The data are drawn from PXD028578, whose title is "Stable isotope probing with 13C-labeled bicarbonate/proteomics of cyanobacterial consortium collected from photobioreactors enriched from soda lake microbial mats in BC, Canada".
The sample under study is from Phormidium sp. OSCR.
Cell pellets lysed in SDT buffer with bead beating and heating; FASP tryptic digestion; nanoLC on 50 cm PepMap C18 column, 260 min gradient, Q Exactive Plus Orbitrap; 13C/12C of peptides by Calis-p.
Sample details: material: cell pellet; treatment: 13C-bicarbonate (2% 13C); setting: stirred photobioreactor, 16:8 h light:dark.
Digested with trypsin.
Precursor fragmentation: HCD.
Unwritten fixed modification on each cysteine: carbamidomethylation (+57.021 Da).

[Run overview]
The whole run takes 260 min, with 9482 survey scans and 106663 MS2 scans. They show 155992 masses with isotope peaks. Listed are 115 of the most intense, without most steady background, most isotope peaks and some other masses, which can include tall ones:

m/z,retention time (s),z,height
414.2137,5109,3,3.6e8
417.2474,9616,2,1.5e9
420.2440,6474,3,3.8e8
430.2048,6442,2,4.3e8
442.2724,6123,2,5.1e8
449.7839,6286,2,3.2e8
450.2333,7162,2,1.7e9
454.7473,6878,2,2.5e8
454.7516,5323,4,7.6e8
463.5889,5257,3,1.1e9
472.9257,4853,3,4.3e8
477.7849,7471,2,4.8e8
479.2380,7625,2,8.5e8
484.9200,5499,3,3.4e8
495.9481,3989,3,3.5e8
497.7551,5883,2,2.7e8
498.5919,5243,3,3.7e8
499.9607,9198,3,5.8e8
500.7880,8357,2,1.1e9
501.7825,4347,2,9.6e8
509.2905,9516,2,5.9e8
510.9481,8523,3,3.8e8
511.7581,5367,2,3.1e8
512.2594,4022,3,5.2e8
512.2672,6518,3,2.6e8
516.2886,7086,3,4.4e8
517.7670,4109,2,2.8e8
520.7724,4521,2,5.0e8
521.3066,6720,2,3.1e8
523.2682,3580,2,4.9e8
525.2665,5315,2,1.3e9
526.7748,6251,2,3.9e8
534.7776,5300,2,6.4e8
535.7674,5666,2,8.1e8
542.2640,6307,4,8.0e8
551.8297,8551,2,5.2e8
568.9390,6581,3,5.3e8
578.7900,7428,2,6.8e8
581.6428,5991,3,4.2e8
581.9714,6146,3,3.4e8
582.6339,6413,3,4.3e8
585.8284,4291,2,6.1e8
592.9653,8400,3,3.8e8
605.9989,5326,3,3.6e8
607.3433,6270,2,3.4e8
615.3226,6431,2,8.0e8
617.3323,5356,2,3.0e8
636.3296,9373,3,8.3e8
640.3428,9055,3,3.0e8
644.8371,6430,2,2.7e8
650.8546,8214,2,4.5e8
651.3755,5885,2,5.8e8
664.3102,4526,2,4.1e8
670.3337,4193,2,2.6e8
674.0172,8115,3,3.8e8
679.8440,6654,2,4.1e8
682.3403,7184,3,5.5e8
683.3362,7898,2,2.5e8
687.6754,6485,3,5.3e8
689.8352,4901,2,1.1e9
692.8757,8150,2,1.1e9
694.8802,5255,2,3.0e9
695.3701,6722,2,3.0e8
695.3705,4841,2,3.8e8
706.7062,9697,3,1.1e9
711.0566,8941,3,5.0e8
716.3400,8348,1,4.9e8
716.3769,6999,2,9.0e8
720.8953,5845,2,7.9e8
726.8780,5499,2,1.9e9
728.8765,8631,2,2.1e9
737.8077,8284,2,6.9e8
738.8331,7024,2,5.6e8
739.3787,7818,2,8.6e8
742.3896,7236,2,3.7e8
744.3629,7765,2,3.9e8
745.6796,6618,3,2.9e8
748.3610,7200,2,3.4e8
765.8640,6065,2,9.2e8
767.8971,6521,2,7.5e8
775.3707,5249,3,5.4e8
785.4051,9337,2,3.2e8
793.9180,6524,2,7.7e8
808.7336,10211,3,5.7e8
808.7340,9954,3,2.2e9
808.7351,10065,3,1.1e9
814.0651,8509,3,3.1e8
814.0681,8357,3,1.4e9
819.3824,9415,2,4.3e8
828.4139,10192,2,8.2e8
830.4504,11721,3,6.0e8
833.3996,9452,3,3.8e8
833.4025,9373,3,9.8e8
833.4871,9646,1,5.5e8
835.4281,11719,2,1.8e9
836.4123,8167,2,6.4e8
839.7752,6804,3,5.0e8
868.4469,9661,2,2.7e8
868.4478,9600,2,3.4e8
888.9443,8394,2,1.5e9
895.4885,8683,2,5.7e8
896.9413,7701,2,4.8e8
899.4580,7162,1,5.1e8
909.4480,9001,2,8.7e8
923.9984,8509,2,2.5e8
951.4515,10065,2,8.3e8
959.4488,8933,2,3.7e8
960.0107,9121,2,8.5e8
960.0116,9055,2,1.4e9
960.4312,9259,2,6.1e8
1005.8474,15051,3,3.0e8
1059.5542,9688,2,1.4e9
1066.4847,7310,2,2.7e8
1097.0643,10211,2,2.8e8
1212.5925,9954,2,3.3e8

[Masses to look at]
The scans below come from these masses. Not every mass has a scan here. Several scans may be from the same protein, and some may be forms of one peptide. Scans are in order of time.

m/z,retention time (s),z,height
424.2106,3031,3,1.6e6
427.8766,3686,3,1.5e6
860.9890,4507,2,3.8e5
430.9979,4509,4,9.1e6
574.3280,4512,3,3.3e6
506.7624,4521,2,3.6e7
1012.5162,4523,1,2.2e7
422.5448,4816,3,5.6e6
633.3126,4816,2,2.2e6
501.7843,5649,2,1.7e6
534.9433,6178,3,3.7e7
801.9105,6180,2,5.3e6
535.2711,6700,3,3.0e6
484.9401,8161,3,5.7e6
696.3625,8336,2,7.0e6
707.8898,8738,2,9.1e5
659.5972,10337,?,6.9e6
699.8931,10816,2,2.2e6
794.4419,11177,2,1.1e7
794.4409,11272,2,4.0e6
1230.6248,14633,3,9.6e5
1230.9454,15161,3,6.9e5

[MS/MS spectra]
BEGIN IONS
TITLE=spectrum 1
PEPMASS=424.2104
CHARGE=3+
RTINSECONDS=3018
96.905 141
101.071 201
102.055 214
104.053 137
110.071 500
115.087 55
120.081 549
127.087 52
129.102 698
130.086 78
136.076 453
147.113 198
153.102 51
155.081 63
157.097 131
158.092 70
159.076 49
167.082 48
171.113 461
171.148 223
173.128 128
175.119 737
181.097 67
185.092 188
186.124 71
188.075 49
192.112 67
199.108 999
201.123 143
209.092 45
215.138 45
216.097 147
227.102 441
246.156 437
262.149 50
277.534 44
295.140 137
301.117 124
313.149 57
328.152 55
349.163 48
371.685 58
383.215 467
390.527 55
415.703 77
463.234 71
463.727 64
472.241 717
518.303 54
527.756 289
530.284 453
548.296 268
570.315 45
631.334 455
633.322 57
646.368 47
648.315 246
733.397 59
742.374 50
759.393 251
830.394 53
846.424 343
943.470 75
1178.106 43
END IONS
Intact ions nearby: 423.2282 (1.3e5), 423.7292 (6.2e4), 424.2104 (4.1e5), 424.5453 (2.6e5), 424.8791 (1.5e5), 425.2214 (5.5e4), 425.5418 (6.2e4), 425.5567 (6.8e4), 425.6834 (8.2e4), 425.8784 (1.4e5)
Call: TPEPSQTFHAR
Estimated probability: 0.99
Fragment matches:
101.07  Imm-Q
102.06  Imm-E
110.07  Imm-H
120.08  Imm-F
157.10  int PS-CO
158.09  y1-NH3
167.08  int PS-H2O
171.11  a2
175.12  y1
181.10  b2-H2O
185.09  int PS
192.11  y3^2+
199.11  b2
209.09  int PE-H2O
216.10  int SQ
227.10  int PE
246.16  y2
295.14  int PSQ-H2O
313.15  int PSQ
328.15  b3
371.69  y6-NH3^2+
383.22  y3
390.53  y10^3+
463.23  y8-H2O^2+
463.73  y8-NH3^2+
472.24  y8^2+
527.76  y9-H2O^2+
530.28  y4
631.33  y5
759.39  y6
846.42  y7
943.47  y8

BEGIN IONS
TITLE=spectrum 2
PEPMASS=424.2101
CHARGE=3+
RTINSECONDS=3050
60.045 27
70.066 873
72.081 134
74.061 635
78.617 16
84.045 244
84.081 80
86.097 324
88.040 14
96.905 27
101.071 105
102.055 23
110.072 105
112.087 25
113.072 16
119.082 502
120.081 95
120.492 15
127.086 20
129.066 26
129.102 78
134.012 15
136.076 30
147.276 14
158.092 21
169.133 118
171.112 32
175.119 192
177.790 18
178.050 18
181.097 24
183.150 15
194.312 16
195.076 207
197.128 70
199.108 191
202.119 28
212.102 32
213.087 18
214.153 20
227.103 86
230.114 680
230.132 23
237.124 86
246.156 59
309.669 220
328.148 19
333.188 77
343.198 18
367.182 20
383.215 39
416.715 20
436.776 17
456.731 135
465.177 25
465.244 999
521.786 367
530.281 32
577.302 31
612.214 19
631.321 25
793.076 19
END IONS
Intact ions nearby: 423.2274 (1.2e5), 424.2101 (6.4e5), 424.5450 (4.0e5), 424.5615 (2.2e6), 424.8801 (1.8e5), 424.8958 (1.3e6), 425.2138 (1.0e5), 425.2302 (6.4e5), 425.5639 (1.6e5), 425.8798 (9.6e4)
Same precursor as scan 1. Recurring here: scan 1's b2, b3, y1, y2, y3 and y4.
Call: TPEPSQTFHAR
Estimated probability: 0.99
Fragment matches:
60.05  Imm-S
70.07  Imm-P
74.06  a1
84.05  Imm-E-H2O
101.07  Imm-Q
102.06  Imm-E
110.07  Imm-H
112.09  Imm-R-NH3
120.08  Imm-F
158.09  y1-NH3
171.11  a2
175.12  y1
181.10  b2-H2O
199.11  b2
246.16  y2
328.15  b3
383.22  y3
530.28  y4

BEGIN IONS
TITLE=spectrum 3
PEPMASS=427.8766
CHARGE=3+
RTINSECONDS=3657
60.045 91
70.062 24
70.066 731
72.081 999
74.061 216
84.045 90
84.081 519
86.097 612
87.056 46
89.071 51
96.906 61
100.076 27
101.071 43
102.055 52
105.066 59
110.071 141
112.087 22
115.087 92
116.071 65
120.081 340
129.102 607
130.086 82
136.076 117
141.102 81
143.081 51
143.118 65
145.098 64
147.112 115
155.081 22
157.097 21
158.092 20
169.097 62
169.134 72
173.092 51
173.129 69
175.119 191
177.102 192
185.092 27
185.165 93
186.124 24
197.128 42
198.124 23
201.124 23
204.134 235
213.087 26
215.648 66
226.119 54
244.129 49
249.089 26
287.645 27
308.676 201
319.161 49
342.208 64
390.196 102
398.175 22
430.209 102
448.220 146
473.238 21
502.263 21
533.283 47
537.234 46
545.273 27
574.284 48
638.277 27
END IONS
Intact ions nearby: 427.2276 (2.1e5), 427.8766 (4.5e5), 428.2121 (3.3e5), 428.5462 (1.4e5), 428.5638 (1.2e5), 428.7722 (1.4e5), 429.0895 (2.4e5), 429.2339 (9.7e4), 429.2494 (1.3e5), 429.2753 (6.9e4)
Call: GFKDPVTM[+15.9949]ADGK
Estimated probability: 0.99
Fragment matches:
70.07  Imm-P
72.08  Imm-V
74.06  y1^2+
84.08  Imm-K-NH3
120.08  Imm-F
129.10  y1-H2O
130.09  y1-NH3
147.11  y1
158.09  b3-H2O^2+
169.13  int PV-CO
173.13  int VT-CO
177.10  a2
185.09  int DP-CO
186.12  y2-H2O
197.13  int PV
201.12  int VT
204.13  y2
213.09  int DP
244.13  int KD
249.09  int TM[+15.9949]
319.16  y3
390.20  y4
430.21  b4-H2O
448.22  b4
473.24  y5-CH4SO
537.23  y5
545.27  b5
574.28  y6-CH4SO
638.28  y6

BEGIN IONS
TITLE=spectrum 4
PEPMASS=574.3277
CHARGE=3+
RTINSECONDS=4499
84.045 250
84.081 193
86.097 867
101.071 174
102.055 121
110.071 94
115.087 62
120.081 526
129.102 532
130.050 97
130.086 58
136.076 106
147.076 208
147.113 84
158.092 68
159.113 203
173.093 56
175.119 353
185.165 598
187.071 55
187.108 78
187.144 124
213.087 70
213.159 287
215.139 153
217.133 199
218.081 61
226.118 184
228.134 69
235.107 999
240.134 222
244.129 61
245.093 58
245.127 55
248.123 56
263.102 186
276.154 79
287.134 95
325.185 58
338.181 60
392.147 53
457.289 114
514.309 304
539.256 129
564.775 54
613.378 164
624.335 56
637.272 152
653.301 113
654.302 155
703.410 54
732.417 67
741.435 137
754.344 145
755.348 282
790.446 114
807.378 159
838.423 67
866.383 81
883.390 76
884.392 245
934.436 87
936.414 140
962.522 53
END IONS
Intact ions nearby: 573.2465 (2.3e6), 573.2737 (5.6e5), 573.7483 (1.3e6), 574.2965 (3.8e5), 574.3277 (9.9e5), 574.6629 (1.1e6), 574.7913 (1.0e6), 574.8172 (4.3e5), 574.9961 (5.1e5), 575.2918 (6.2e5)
Call: EKPQVGEIVQVGPGKR
Estimated probability: 0.90
Fragment matches:
84.05  Imm-E-H2O
84.08  Imm-K-NH3
86.10  Imm-L/I
101.07  Imm-Q
102.06  a1
158.09  y1-NH3
175.12  y1
240.13  b2-H2O
325.19  int PQV
457.29  y4
514.31  y5
613.38  y6
624.34  b12-NH3^2+
732.42  y14^2+
741.44  y7
962.52  b9-H2O

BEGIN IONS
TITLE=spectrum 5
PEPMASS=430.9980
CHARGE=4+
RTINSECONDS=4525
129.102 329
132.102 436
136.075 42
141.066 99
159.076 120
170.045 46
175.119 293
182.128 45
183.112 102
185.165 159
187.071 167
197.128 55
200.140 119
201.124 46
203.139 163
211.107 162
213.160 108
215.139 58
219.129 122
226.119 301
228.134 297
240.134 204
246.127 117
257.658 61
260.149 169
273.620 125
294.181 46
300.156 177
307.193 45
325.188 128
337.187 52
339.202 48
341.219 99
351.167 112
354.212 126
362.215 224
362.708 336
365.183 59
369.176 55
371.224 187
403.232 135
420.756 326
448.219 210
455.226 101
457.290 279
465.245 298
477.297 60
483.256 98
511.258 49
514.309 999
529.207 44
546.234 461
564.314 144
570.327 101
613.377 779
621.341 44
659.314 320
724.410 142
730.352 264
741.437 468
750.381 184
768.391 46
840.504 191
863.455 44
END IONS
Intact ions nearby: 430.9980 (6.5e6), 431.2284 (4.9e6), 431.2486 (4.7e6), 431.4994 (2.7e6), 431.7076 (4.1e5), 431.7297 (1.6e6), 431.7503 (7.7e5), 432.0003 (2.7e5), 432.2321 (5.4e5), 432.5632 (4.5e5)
The same neutral mass as scan 4, in a different charge state and at about the same time. Shared peaks include scan 4's y1, y4, y5, y6 and y7.
Call: EKPQVGEIVQVGPGKR
Estimated probability: 0.99
Fragment matches:
159.08  int GE-CO
175.12  y1
185.17  int IV-CO
187.07  int GE
200.14  int QV-CO
213.16  int IV
226.12  int PQ
228.13  int QV
240.13  b2-H2O
257.66  y5^2+
300.16  int GEI
307.19  y6^2+
325.19  int PQV
337.19  b3-H2O
341.22  int IVQ
354.21  int KPQ
362.71  y7-NH3^2+
371.22  y7^2+
420.76  y8^2+
457.29  y4
465.25  b4-H2O
477.30  y9^2+
483.26  b4
514.31  y5
564.31  b5-H2O
570.33  y11^2+
613.38  y6
621.34  b6-H2O
724.41  y7-NH3
741.44  y7
750.38  b7-H2O
768.39  b7
840.50  y8
863.46  b8-H2O

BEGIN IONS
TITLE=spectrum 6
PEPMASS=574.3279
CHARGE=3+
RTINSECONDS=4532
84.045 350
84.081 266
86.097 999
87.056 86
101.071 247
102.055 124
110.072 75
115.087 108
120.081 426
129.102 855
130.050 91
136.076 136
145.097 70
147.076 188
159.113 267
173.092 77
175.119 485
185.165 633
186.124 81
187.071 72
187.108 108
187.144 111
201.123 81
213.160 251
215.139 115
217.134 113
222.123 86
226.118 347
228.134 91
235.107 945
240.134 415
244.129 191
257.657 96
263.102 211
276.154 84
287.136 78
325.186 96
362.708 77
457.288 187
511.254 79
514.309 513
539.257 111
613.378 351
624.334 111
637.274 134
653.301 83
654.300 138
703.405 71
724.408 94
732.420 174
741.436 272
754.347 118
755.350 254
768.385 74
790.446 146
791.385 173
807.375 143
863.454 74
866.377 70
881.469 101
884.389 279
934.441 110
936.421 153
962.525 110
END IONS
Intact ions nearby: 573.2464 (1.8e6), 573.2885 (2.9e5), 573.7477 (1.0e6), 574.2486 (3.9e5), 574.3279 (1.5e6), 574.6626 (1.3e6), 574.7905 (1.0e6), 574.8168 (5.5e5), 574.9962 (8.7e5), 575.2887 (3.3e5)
The same precursor as scan 4. Shared peaks include that scan's y1, y4, y5, y6, y7 and y14^2+.
Call: EKPQVGEIVQVGPGKR
Estimated probability: 0.99
Fragment matches:
84.05  Imm-E-H2O
84.08  Imm-K-NH3
86.10  Imm-L/I
101.07  Imm-Q
102.06  a1
175.12  y1
240.13  b2-H2O
257.66  y5^2+
325.19  int PQV
362.71  y7-NH3^2+
457.29  y4
511.25  int PQVGE
514.31  y5
613.38  y6
624.33  b12-NH3^2+
724.41  y7-NH3
732.42  y14^2+
741.44  y7
768.39  b7
863.45  b8-H2O
881.47  b8
962.53  b9-H2O

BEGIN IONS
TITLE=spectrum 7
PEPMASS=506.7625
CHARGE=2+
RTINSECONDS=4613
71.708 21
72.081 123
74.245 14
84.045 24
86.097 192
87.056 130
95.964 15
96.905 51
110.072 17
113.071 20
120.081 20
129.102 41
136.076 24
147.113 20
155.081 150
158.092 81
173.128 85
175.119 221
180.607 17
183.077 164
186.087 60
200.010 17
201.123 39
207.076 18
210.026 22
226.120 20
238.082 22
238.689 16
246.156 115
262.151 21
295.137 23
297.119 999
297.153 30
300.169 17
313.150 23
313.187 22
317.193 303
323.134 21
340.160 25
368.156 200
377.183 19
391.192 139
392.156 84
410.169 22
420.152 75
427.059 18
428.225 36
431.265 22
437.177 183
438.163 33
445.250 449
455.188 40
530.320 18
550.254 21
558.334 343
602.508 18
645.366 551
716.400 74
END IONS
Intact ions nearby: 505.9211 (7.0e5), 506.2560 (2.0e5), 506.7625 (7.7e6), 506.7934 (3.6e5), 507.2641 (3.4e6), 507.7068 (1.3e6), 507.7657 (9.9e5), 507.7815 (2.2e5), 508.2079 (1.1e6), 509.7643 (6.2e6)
Call: [-17.0265]-QANASLQAAR
Estimated probability: 0.99
Fragment matches:
84.05  a1
86.10  Imm-L/I
87.06  Imm-N
155.08  a2
158.09  y1-NH3
173.13  int SL-CO
175.12  y1
183.08  b2
186.09  int AN
201.12  int SL
246.16  y2
297.12  b3
300.17  y3-NH3
313.19  int LQA
317.19  y3
340.16  a4
368.16  b4
428.23  y4-NH3
437.18  b5-H2O
438.16  b5-NH3
445.25  y4
455.19  b5
558.33  y5
645.37  y6
716.40  y7

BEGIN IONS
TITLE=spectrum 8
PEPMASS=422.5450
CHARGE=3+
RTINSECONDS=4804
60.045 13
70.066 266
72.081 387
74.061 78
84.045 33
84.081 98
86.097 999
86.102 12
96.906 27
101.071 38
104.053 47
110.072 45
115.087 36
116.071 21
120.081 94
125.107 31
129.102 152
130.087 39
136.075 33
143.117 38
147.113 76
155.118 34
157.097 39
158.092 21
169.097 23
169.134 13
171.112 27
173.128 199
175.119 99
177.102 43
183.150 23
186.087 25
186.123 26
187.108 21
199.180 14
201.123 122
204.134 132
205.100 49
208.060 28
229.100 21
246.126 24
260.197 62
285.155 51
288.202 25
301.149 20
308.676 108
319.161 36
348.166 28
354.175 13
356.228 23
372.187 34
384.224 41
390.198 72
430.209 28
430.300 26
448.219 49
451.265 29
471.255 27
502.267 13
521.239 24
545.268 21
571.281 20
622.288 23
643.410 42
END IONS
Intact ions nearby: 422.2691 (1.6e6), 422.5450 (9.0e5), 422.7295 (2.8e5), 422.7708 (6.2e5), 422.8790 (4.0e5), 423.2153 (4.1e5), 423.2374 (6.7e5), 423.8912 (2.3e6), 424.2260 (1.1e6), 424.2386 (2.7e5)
Against scan 3, the neutral mass is about 15.99 Da lighter. The peaks in common include that scan's b4, b5, y1, y1^2+, y2, y3 and y4. Shifted by that mass: scan 3's y5 to 521.24, y6 to 622.29.
Call: GFKDPVTMADGK
Estimated probability: 0.99
Fragment matches:
70.07  Imm-P
72.08  Imm-V
74.06  y1^2+
84.08  Imm-K-NH3
104.05  Imm-M
120.08  Imm-F
129.10  y1-H2O
130.09  y1-NH3
147.11  y1
158.09  b3-H2O^2+
177.10  a2
186.12  y2-H2O
187.11  y2-NH3
204.13  y2
205.10  b2
301.15  y3-H2O
319.16  y3
372.19  y4-H2O
390.20  y4
430.21  b4-H2O
448.22  b4
521.24  y5
545.27  b5
622.29  y6

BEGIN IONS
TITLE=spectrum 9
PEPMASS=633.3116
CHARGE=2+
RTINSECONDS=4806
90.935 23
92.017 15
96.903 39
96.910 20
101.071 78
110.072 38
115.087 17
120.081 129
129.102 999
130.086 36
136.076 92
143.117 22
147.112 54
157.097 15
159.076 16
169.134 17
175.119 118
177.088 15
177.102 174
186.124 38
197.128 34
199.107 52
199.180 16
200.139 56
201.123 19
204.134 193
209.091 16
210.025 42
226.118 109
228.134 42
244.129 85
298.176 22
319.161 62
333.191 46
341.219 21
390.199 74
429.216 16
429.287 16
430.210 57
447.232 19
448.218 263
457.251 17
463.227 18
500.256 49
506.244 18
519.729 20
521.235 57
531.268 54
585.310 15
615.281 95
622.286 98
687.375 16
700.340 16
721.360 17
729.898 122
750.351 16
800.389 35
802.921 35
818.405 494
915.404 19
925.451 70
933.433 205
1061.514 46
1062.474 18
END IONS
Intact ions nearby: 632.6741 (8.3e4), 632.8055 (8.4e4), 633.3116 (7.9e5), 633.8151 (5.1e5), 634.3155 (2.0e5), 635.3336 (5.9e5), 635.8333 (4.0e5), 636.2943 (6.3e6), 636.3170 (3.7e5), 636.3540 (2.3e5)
Same neutral mass as scan 8, in a different charge state and at about the same time. Recurring here: that scan's b4, y1, y2, y3, y4, y5 and y6.
Call: GFKDPVTMADGK
Estimated probability: 0.99
Fragment matches:
120.08  Imm-F
129.10  y1-H2O
130.09  y1-NH3
147.11  y1
169.13  int PV-CO
177.10  a2
186.12  y2-H2O
197.13  int PV
201.12  int VT
204.13  y2
244.13  int KD
298.18  int PVT
319.16  y3
333.19  b3
390.20  y4
429.22  int PVTM
430.21  b4-H2O
448.22  b4
500.26  int PVTMA
521.24  y5
531.27  y10^2+
615.28  int PVTMAD
622.29  y6
721.36  y7
800.39  y8-H2O
818.41  y8
933.43  y9

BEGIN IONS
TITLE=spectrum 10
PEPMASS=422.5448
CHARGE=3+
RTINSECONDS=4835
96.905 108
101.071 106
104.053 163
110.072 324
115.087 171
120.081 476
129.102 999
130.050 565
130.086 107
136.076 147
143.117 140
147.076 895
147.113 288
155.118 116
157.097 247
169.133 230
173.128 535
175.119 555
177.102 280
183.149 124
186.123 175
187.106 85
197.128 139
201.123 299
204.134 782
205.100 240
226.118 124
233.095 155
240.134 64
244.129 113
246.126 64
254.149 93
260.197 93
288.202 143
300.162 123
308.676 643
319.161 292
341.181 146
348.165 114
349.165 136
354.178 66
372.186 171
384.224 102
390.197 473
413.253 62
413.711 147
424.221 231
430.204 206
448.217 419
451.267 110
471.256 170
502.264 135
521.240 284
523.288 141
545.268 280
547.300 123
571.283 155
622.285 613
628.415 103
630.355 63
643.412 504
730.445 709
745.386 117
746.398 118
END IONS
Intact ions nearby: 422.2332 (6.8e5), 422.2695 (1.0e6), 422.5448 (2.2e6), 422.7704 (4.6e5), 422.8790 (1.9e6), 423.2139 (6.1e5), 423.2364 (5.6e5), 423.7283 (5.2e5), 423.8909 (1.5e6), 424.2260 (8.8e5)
Same precursor as scan 8. The peaks in common include that scan's b4, b5, y1, y2, y3, y4, y5 and y6.
Call: GFKDPVTMADGK
Estimated probability: 0.99
Fragment matches:
104.05  Imm-M
120.08  Imm-F
129.10  y1-H2O
130.09  y1-NH3
147.11  y1
177.10  a2
186.12  y2-H2O
187.11  y2-NH3
204.13  y2
319.16  y3
341.18  int KDP
372.19  y4-H2O
390.20  y4
430.20  b4-H2O
448.22  b4
521.24  y5
545.27  b5
622.29  y6
745.39  b7

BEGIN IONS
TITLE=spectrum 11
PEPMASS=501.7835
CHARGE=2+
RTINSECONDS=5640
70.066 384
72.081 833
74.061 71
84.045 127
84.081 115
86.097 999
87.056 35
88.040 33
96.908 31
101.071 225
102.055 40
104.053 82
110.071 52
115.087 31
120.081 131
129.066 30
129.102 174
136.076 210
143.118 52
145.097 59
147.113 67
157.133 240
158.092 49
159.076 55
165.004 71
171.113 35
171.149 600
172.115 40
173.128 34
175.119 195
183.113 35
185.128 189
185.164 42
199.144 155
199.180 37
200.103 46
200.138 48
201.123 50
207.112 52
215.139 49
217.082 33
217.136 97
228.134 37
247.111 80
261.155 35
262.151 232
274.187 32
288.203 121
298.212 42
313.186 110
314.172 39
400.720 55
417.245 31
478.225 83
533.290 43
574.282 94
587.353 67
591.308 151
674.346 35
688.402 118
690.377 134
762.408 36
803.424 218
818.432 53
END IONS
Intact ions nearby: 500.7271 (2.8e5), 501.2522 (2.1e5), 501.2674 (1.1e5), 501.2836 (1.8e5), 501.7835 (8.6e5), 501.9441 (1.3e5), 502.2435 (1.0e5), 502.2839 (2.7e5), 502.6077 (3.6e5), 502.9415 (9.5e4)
Call: IAQVLTDSR
Estimated probability: 0.99
Fragment matches:
72.08  Imm-V
74.06  Imm-T
84.05  Imm-Q-NH3
86.10  Imm-L/I
88.04  Imm-D
101.07  Imm-Q
157.13  a2
158.09  y1-NH3
175.12  y1
185.13  b2
200.10  int AQ
200.14  int QV-CO
215.14  int LT
217.08  int TD
228.13  int QV
262.15  y2
313.19  b3
400.72  y7-H2O^2+
478.23  y4
574.28  y5-NH3
591.31  y5
690.38  y6
818.43  y7

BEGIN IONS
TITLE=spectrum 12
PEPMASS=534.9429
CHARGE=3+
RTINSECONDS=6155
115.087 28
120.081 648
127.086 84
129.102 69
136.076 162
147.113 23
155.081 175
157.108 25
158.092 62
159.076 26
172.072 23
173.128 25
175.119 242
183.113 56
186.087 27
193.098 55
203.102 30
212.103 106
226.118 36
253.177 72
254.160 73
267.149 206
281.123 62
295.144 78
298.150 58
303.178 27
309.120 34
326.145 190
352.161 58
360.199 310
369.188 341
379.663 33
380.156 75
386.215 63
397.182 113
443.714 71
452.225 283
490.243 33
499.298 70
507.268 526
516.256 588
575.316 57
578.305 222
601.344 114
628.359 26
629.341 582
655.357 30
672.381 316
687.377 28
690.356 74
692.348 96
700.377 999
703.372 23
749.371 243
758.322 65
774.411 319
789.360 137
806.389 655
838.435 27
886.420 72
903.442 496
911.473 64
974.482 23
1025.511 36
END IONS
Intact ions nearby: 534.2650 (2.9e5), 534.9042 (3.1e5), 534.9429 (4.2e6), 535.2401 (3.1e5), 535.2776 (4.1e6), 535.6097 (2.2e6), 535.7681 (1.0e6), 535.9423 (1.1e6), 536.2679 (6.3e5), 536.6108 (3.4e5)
Call: RPDFIAPGGNAFGQR
Estimated probability: 0.99
Fragment matches:
120.08  Imm-F
127.09  int PG-CO
155.08  int PG
157.11  y1-H2O
158.09  y1-NH3
172.07  int GN
175.12  y1
186.09  int NA
212.10  int PGG
226.12  int APG
254.16  b2
303.18  y2
326.15  int PGGN
352.16  b3-NH3
360.20  y3
369.19  b3
397.18  int PGGNA
443.71  y9-NH3^2+
452.23  y9^2+
490.24  y4-NH3
507.27  y4
516.26  b4
578.31  y5
601.34  a5
629.34  b5
672.38  a6
692.35  y6
700.38  b6
749.37  y7
789.36  y8-NH3
806.39  y8
886.42  y9-NH3
903.44  y9
911.47  b9
974.48  y10
1025.51  b10

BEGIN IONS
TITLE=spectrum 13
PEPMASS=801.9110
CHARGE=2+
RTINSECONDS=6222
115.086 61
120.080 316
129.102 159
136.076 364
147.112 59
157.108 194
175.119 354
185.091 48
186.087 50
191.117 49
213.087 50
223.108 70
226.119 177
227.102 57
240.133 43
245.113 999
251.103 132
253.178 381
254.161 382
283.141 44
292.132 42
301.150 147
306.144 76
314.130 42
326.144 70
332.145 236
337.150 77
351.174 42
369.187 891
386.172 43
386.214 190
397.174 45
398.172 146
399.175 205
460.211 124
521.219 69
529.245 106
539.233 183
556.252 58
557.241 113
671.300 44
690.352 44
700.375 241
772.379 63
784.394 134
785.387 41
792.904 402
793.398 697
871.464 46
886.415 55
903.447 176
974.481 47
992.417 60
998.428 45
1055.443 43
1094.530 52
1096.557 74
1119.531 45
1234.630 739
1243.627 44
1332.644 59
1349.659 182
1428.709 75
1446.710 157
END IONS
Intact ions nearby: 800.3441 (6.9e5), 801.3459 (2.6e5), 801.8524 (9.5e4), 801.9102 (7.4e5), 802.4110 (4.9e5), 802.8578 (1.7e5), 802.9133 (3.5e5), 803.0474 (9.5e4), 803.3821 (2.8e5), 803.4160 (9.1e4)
The same neutral mass as scan 12, in a different charge state. Shared peaks include scan 12's b2, b3, b6, y1, y9 and y10.
Call: RPDFIAPGGNAFGQR
Estimated probability: 0.99
Fragment matches:
120.08  Imm-F
157.11  y1-H2O
175.12  y1
185.09  int PD-CO
186.09  int NA
213.09  int PD
226.12  int APG
254.16  b2
283.14  int APGG
326.14  int PGGN
351.17  b3-H2O
369.19  b3
700.38  b6
792.90  parent-H2O^2+
793.40  parent-NH3^2+
886.42  y9-NH3
903.45  y9
974.48  y10
1096.56  b11
1234.63  y12
1243.63  b12
1332.64  y13-NH3
1349.66  y13
1428.71  b14
1446.71  y14

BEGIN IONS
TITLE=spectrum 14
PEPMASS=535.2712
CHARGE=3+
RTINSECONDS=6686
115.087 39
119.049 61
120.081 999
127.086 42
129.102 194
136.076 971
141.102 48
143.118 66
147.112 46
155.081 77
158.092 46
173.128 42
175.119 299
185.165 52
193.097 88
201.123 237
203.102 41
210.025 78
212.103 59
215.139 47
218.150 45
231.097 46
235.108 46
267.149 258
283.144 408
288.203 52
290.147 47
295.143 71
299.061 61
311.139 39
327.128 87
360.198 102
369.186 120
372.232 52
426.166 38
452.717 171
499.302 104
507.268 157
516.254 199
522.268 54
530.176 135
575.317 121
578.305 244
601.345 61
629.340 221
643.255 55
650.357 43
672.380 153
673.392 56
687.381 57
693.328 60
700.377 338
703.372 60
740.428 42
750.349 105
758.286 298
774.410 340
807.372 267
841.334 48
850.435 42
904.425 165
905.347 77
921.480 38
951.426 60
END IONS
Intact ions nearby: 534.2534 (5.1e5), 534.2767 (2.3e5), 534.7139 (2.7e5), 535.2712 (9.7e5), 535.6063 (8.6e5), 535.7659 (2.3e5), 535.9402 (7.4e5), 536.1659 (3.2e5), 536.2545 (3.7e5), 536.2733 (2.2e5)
Relative to scan 13, the neutral mass is about 0.98 Da heavier. Shared peaks include scan 13's b3, b6 and y1. Shifted by that mass: scan 13's y9 to 904.43.
Call: RPDFIAPGGN[+0.9840]AFGQR
Estimated probability: 0.99
Fragment matches:
120.08  Imm-F
158.09  y1-NH3
175.12  y1
212.10  int PGG
327.13  int PGGN[+0.9840]
360.20  y3
369.19  b3
452.72  y9^2+
507.27  y4
516.25  b4
578.31  y5
601.35  a5
629.34  b5
672.38  a6
693.33  y6
700.38  b6
750.35  y7
807.37  y8
904.43  y9

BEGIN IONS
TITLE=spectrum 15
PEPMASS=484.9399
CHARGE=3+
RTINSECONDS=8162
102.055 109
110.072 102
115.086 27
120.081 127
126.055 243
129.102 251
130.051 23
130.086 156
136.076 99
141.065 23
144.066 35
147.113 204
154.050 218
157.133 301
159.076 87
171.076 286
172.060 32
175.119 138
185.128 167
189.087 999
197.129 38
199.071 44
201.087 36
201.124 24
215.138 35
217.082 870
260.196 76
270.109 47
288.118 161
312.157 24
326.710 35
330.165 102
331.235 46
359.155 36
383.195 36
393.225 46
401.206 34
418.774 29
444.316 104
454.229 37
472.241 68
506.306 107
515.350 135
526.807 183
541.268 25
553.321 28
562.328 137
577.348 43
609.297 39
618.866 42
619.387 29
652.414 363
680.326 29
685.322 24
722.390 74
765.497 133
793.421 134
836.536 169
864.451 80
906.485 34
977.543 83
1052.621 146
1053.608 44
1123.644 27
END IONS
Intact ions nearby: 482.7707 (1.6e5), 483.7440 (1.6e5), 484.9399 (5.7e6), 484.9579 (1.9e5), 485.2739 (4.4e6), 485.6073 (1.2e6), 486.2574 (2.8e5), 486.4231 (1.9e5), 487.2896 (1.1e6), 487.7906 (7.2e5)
Call: SELASEAIHALALK
Estimated probability: 0.99
Fragment matches:
102.06  Imm-E
110.07  Imm-H
129.10  y1-H2O
130.09  y1-NH3
141.07  int AS-H2O
147.11  y1
157.13  int LA-CO
159.08  int AS
185.13  int LA
189.09  a2
199.07  b2-H2O
201.09  int EA
217.08  b2
260.20  y2
270.11  int ASE-H2O
288.12  int ASE
312.16  b3-H2O
326.71  y6^2+
330.17  b3
331.24  y3
359.16  int ASEA
383.20  b4-H2O
393.23  int AIHA
401.21  b4
418.77  y8^2+
444.32  y4
515.35  y5
526.81  y10^2+
553.32  y11-H2O^2+
562.33  y11^2+
618.87  y12^2+
652.41  y6
765.50  y7
836.54  y8
1052.62  y10
1123.64  y11

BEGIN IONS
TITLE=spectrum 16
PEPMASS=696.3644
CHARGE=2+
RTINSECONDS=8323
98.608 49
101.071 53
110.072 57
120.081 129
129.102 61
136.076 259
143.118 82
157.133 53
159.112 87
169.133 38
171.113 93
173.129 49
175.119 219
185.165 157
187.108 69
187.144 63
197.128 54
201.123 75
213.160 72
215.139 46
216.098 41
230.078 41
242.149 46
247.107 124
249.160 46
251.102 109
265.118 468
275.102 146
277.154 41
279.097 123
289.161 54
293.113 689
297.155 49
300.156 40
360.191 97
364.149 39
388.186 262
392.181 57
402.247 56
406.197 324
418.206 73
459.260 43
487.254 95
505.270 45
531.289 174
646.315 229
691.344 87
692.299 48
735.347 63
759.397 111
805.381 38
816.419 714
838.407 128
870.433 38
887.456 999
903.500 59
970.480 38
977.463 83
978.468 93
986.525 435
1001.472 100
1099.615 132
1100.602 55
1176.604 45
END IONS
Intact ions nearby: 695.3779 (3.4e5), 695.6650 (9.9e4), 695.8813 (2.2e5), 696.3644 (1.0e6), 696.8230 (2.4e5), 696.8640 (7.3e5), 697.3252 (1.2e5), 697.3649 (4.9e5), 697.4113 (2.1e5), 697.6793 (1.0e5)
Call: EYLVAGIDEINR
Estimated probability: 0.99
Fragment matches:
136.08  Imm-Y
143.12  int VA-CO
171.11  int VA
175.12  y1
185.17  int LV-CO
213.16  int LV
242.15  int AGI
249.16  int YL-CO
265.12  a2
275.10  b2-H2O
277.15  int YL
289.16  y2
293.11  b2
388.19  b3-H2O
402.25  y3
406.20  b3
487.25  b4-H2O
505.27  b4
531.29  y4
646.32  y5
759.40  y6
816.42  y7
870.43  y8-NH3
887.46  y8
986.53  y9
1099.62  y10

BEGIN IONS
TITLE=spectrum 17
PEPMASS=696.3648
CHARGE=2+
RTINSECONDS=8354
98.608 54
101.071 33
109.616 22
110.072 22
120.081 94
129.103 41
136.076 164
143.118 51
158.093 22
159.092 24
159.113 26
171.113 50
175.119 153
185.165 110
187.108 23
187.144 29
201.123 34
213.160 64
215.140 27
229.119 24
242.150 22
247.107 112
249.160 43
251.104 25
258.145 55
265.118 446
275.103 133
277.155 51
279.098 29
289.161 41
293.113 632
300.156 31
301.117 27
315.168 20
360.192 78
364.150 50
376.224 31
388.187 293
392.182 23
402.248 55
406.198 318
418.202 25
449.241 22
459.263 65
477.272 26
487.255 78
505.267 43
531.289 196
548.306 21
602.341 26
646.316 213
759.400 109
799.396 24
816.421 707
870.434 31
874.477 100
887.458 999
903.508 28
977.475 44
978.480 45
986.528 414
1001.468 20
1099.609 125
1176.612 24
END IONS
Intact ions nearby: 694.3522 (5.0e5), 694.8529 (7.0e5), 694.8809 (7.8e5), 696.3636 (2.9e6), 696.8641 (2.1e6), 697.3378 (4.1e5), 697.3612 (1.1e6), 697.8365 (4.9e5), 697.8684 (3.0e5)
Same precursor as scan 16. The peaks in common include that scan's y3, y4, y5, y6, y7, y8, y9 and y10.
Call: EYLVAGIDEINR
Estimated probability: 0.99
Fragment matches:
136.08  Imm-Y
143.12  int VA-CO
158.09  y1-NH3
171.11  int VA
175.12  y1
185.17  int LV-CO
201.12  int ID-CO
213.16  int LV
229.12  int ID
242.15  int AGI
249.16  int YL-CO
265.12  a2
275.10  b2-H2O
277.16  int YL
289.16  y2
293.11  b2
376.22  int YLV
388.19  b3-H2O
402.25  y3
406.20  b3
477.27  a4
487.26  b4-H2O
505.27  b4
531.29  y4
646.32  y5
759.40  y6
799.40  y7-NH3
816.42  y7
870.43  y8-NH3
887.46  y8
986.53  y9
1099.61  y10

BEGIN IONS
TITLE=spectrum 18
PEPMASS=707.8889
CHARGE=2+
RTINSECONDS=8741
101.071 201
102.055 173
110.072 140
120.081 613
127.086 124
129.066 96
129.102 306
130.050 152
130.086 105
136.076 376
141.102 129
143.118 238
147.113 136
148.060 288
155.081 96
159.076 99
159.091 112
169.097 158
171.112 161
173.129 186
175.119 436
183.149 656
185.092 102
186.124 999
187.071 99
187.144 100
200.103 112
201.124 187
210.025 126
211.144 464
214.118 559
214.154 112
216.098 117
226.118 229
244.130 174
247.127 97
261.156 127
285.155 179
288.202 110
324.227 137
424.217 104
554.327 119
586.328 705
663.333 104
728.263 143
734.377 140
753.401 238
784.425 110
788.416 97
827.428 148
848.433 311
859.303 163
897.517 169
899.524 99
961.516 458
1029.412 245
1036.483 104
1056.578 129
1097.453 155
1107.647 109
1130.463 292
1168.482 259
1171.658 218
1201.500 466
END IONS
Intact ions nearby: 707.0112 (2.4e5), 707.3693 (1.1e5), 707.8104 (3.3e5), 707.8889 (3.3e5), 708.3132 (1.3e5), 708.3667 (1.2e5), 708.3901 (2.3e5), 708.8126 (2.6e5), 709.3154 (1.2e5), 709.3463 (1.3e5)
Call: SGVPILNAM[+15.9949]EIVR
Estimated probability: 0.90
Fragment matches:
102.06  Imm-E
175.12  y1
226.12  b3-H2O
244.13  b3
554.33  y10-CH4SO^2+
586.33  y10^2+
848.43  y7
897.52  y8-CH4SO
961.52  y8
1056.58  y9-H2O
1107.65  y10-CH4SO
1171.66  y10

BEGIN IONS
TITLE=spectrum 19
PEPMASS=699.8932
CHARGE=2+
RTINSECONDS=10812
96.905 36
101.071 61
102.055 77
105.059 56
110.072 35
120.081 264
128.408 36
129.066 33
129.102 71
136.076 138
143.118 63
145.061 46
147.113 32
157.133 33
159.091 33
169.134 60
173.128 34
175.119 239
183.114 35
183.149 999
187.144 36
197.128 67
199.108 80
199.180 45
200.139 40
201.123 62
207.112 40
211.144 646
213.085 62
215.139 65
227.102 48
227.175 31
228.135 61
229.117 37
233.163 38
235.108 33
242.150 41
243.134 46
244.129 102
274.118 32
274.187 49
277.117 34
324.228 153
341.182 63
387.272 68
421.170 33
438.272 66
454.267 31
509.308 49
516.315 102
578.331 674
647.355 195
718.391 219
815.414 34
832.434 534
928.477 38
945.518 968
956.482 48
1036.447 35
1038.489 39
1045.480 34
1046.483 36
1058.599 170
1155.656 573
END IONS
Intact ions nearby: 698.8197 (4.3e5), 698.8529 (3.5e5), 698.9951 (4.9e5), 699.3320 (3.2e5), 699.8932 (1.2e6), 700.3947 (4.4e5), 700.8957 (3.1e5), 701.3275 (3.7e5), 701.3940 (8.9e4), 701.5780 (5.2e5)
Compared with scan 18, the neutral mass is about 15.99 Da lighter. The peaks in common include scan 18's b3 and y1. Moved by the same mass, divided by the ion's charge: that scan's y7 to 832.43, y8 to 945.52, y10 to 1155.66, y10^2+ to 578.33.
Call: SGVPILNAMEIVR
Estimated probability: 0.99
Fragment matches:
102.06  Imm-E
145.06  b2
169.13  int VP-CO
175.12  y1
183.15  int PI-CO
197.13  int VP
199.18  int IL-CO
200.14  int LN-CO
211.14  int PI
215.14  int EI-CO
227.18  int IL
228.14  int LN
243.13  int EI
244.13  b3
274.19  y2
324.23  int PIL
341.18  b4
387.27  y3
438.27  int PILN
454.27  b5
509.31  int PILNA
516.32  y4
578.33  y10^2+
647.36  y5
718.39  y6
815.41  y7-NH3
832.43  y7
945.52  y8
1058.60  y9
1155.66  y10

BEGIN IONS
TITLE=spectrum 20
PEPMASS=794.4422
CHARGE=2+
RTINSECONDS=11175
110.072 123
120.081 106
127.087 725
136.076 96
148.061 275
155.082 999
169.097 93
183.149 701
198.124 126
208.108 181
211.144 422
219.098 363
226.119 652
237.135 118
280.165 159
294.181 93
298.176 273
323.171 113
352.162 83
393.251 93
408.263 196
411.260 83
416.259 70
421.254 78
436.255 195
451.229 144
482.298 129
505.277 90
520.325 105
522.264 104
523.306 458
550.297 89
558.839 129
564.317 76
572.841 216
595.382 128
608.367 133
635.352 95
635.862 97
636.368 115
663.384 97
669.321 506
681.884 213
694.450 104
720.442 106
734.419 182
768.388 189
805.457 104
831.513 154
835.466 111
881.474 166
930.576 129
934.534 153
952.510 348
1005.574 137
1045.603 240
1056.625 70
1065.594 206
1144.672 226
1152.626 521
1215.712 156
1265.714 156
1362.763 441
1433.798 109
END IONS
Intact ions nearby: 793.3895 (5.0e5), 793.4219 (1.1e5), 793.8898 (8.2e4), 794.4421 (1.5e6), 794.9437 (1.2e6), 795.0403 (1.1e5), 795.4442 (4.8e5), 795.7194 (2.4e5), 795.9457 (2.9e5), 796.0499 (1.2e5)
Call: GPAPLSLALVHVDVAE
Estimated probability: 0.99
Fragment matches:
110.07  Imm-H
127.09  a2
148.06  y1
155.08  b2
169.10  int PA
183.15  int PL-CO
198.12  a3
208.11  b3-H2O
211.14  int PL
219.10  y2
226.12  b3
237.14  int VH
280.17  int PLS-H2O
298.18  int PLS
323.17  b4
352.16  int HVD
408.26  a5
411.26  int PLSL
421.25  int ALVH
436.26  b5
451.23  int VHVD
482.30  int PLSLA
505.28  b6-H2O
595.38  int PLSLAL
635.86  b13^2+
636.37  b7
669.32  y6
681.88  y13^2+
768.39  y7
881.47  y8
952.51  y9
1056.63  b11
1065.59  y10
1152.63  y11
1265.71  y12
1362.76  y13
1433.80  y14

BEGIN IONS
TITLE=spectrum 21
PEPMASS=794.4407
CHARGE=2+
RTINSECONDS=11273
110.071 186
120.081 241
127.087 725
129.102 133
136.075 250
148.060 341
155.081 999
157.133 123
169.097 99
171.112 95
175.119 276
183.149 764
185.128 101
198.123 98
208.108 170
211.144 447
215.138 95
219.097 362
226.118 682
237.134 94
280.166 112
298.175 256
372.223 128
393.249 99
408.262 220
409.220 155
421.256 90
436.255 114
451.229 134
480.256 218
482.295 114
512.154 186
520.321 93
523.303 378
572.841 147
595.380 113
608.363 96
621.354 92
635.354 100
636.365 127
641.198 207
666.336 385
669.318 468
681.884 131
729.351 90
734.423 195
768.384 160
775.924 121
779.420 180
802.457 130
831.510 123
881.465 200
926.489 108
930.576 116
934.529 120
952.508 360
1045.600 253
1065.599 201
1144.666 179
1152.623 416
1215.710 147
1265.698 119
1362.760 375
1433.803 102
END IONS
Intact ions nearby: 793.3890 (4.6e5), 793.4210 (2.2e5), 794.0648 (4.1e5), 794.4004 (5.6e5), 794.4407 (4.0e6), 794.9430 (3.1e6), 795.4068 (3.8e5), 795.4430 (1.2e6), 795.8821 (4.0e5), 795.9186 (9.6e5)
Same precursor as scan 20, but 2 min later. Shared peaks include scan 20's y8, y9, y10, y11, y12, y13, y13^2+ and y14.
Call: GPAPLSLALVHVDVAE
Estimated probability: 0.99
Fragment matches:
110.07  Imm-H
127.09  a2
148.06  y1
155.08  b2
157.13  int LA-CO
169.10  int PA
171.11  int VA
183.15  int PL-CO
185.13  int LA
198.12  a3
208.11  b3-H2O
211.14  int PL
219.10  y2
226.12  b3
237.13  int VH
280.17  int PLS-H2O
298.18  int PLS
408.26  a5
421.26  int ALVH
436.26  b5
451.23  int VHVD
482.30  int PLSLA
595.38  int PLSLAL
636.37  b7
669.32  y6
681.88  y13^2+
768.38  y7
881.47  y8
952.51  y9
1065.60  y10
1152.62  y11
1265.70  y12
1362.76  y13
1433.80  y14

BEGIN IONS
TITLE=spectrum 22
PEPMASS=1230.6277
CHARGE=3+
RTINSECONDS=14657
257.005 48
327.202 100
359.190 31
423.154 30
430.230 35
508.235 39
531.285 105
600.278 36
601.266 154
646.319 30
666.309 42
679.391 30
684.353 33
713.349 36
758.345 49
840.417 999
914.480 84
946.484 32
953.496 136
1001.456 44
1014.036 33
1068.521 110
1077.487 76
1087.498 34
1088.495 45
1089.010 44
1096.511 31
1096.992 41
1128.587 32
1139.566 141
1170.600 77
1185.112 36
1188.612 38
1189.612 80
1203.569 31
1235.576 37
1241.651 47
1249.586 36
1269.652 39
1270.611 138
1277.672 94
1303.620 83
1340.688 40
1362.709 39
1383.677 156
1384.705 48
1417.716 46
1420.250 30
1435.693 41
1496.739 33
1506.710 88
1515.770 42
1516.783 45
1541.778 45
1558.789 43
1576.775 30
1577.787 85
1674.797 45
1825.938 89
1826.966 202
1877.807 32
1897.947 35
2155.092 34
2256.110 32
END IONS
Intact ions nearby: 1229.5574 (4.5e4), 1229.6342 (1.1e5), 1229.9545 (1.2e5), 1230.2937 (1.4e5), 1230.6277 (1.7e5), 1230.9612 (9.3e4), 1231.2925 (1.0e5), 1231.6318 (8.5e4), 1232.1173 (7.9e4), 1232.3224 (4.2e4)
Call: VLNITTQDGLDVAFATFGDDVIIMADLPPDQLDR picked at isotope +1
Estimated probability: 0.90
Fragment matches:
327.20  b3
430.23  int NITT
531.29  y4
646.32  y5
666.31  int PPDQLD
840.42  y7
953.50  y8
1068.52  y9
1139.57  y10
1170.60  b11
1269.65  b12
1270.61  y11
1340.69  b13
1383.68  y12
1496.74  y13
1541.78  b15-NH3
1558.79  b15

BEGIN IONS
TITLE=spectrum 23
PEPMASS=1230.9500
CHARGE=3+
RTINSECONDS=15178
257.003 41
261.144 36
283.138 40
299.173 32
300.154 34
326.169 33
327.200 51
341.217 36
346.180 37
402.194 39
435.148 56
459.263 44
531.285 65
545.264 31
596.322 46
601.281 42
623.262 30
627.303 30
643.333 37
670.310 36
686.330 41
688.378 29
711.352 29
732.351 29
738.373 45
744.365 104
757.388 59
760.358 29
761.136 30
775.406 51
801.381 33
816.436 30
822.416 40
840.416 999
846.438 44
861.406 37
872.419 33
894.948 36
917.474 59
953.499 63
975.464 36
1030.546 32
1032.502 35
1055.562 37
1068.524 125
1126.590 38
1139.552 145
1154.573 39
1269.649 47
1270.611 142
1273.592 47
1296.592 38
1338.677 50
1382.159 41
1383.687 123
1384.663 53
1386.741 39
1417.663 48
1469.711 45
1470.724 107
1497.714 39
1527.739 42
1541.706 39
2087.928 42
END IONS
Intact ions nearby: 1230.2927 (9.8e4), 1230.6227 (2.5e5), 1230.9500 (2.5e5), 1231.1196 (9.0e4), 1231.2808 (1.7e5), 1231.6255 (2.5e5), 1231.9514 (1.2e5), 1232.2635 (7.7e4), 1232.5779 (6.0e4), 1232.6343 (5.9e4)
Call: VLNITTQDGLDVAFATFGDDVIIMADLPPDQLDR picked at isotope +2
Estimated probability: 0.90
Fragment matches:
300.15  int ADL
326.17  int DLP
327.20  b3
341.22  int LNI
435.15  int FGDD
531.29  y4
840.42  y7
953.50  y8
1055.56  b10
1068.52  y9
1139.55  y10
1269.65  b12
1270.61  y11
1383.69  y12
1470.72  b14-NH3

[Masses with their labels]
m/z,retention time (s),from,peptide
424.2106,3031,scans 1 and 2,TPEPSQTFHAR
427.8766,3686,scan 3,GFKDPVTM[+15.9949]ADGK
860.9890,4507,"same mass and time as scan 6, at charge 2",EKPQVGEIVQVGPGKR
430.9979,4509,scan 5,EKPQVGEIVQVGPGKR
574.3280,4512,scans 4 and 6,EKPQVGEIVQVGPGKR
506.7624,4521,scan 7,[-17.0265]-QANASLQAAR
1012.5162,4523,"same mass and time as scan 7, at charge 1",[-17.0265]-QANASLQAAR
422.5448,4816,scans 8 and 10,GFKDPVTMADGK
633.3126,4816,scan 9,GFKDPVTMADGK
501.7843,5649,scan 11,IAQVLTDSR
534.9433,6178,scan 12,RPDFIAPGGNAFGQR
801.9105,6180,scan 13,RPDFIAPGGNAFGQR
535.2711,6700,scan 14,RPDFIAPGGN[+0.9840]AFGQR
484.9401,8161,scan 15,SELASEAIHALALK
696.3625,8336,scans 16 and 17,EYLVAGIDEINR
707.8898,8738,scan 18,SGVPILNAM[+15.9949]EIVR
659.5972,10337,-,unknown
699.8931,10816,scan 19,SGVPILNAMEIVR
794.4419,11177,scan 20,GPAPLSLALVHVDVAE
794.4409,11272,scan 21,GPAPLSLALVHVDVAE
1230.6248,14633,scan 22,VLNITTQDGLDVAFATFGDDVIIMADLPPDQLDR picked at isotope +1
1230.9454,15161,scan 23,VLNITTQDGLDVAFATFGDDVIIMADLPPDQLDR picked at isotope +2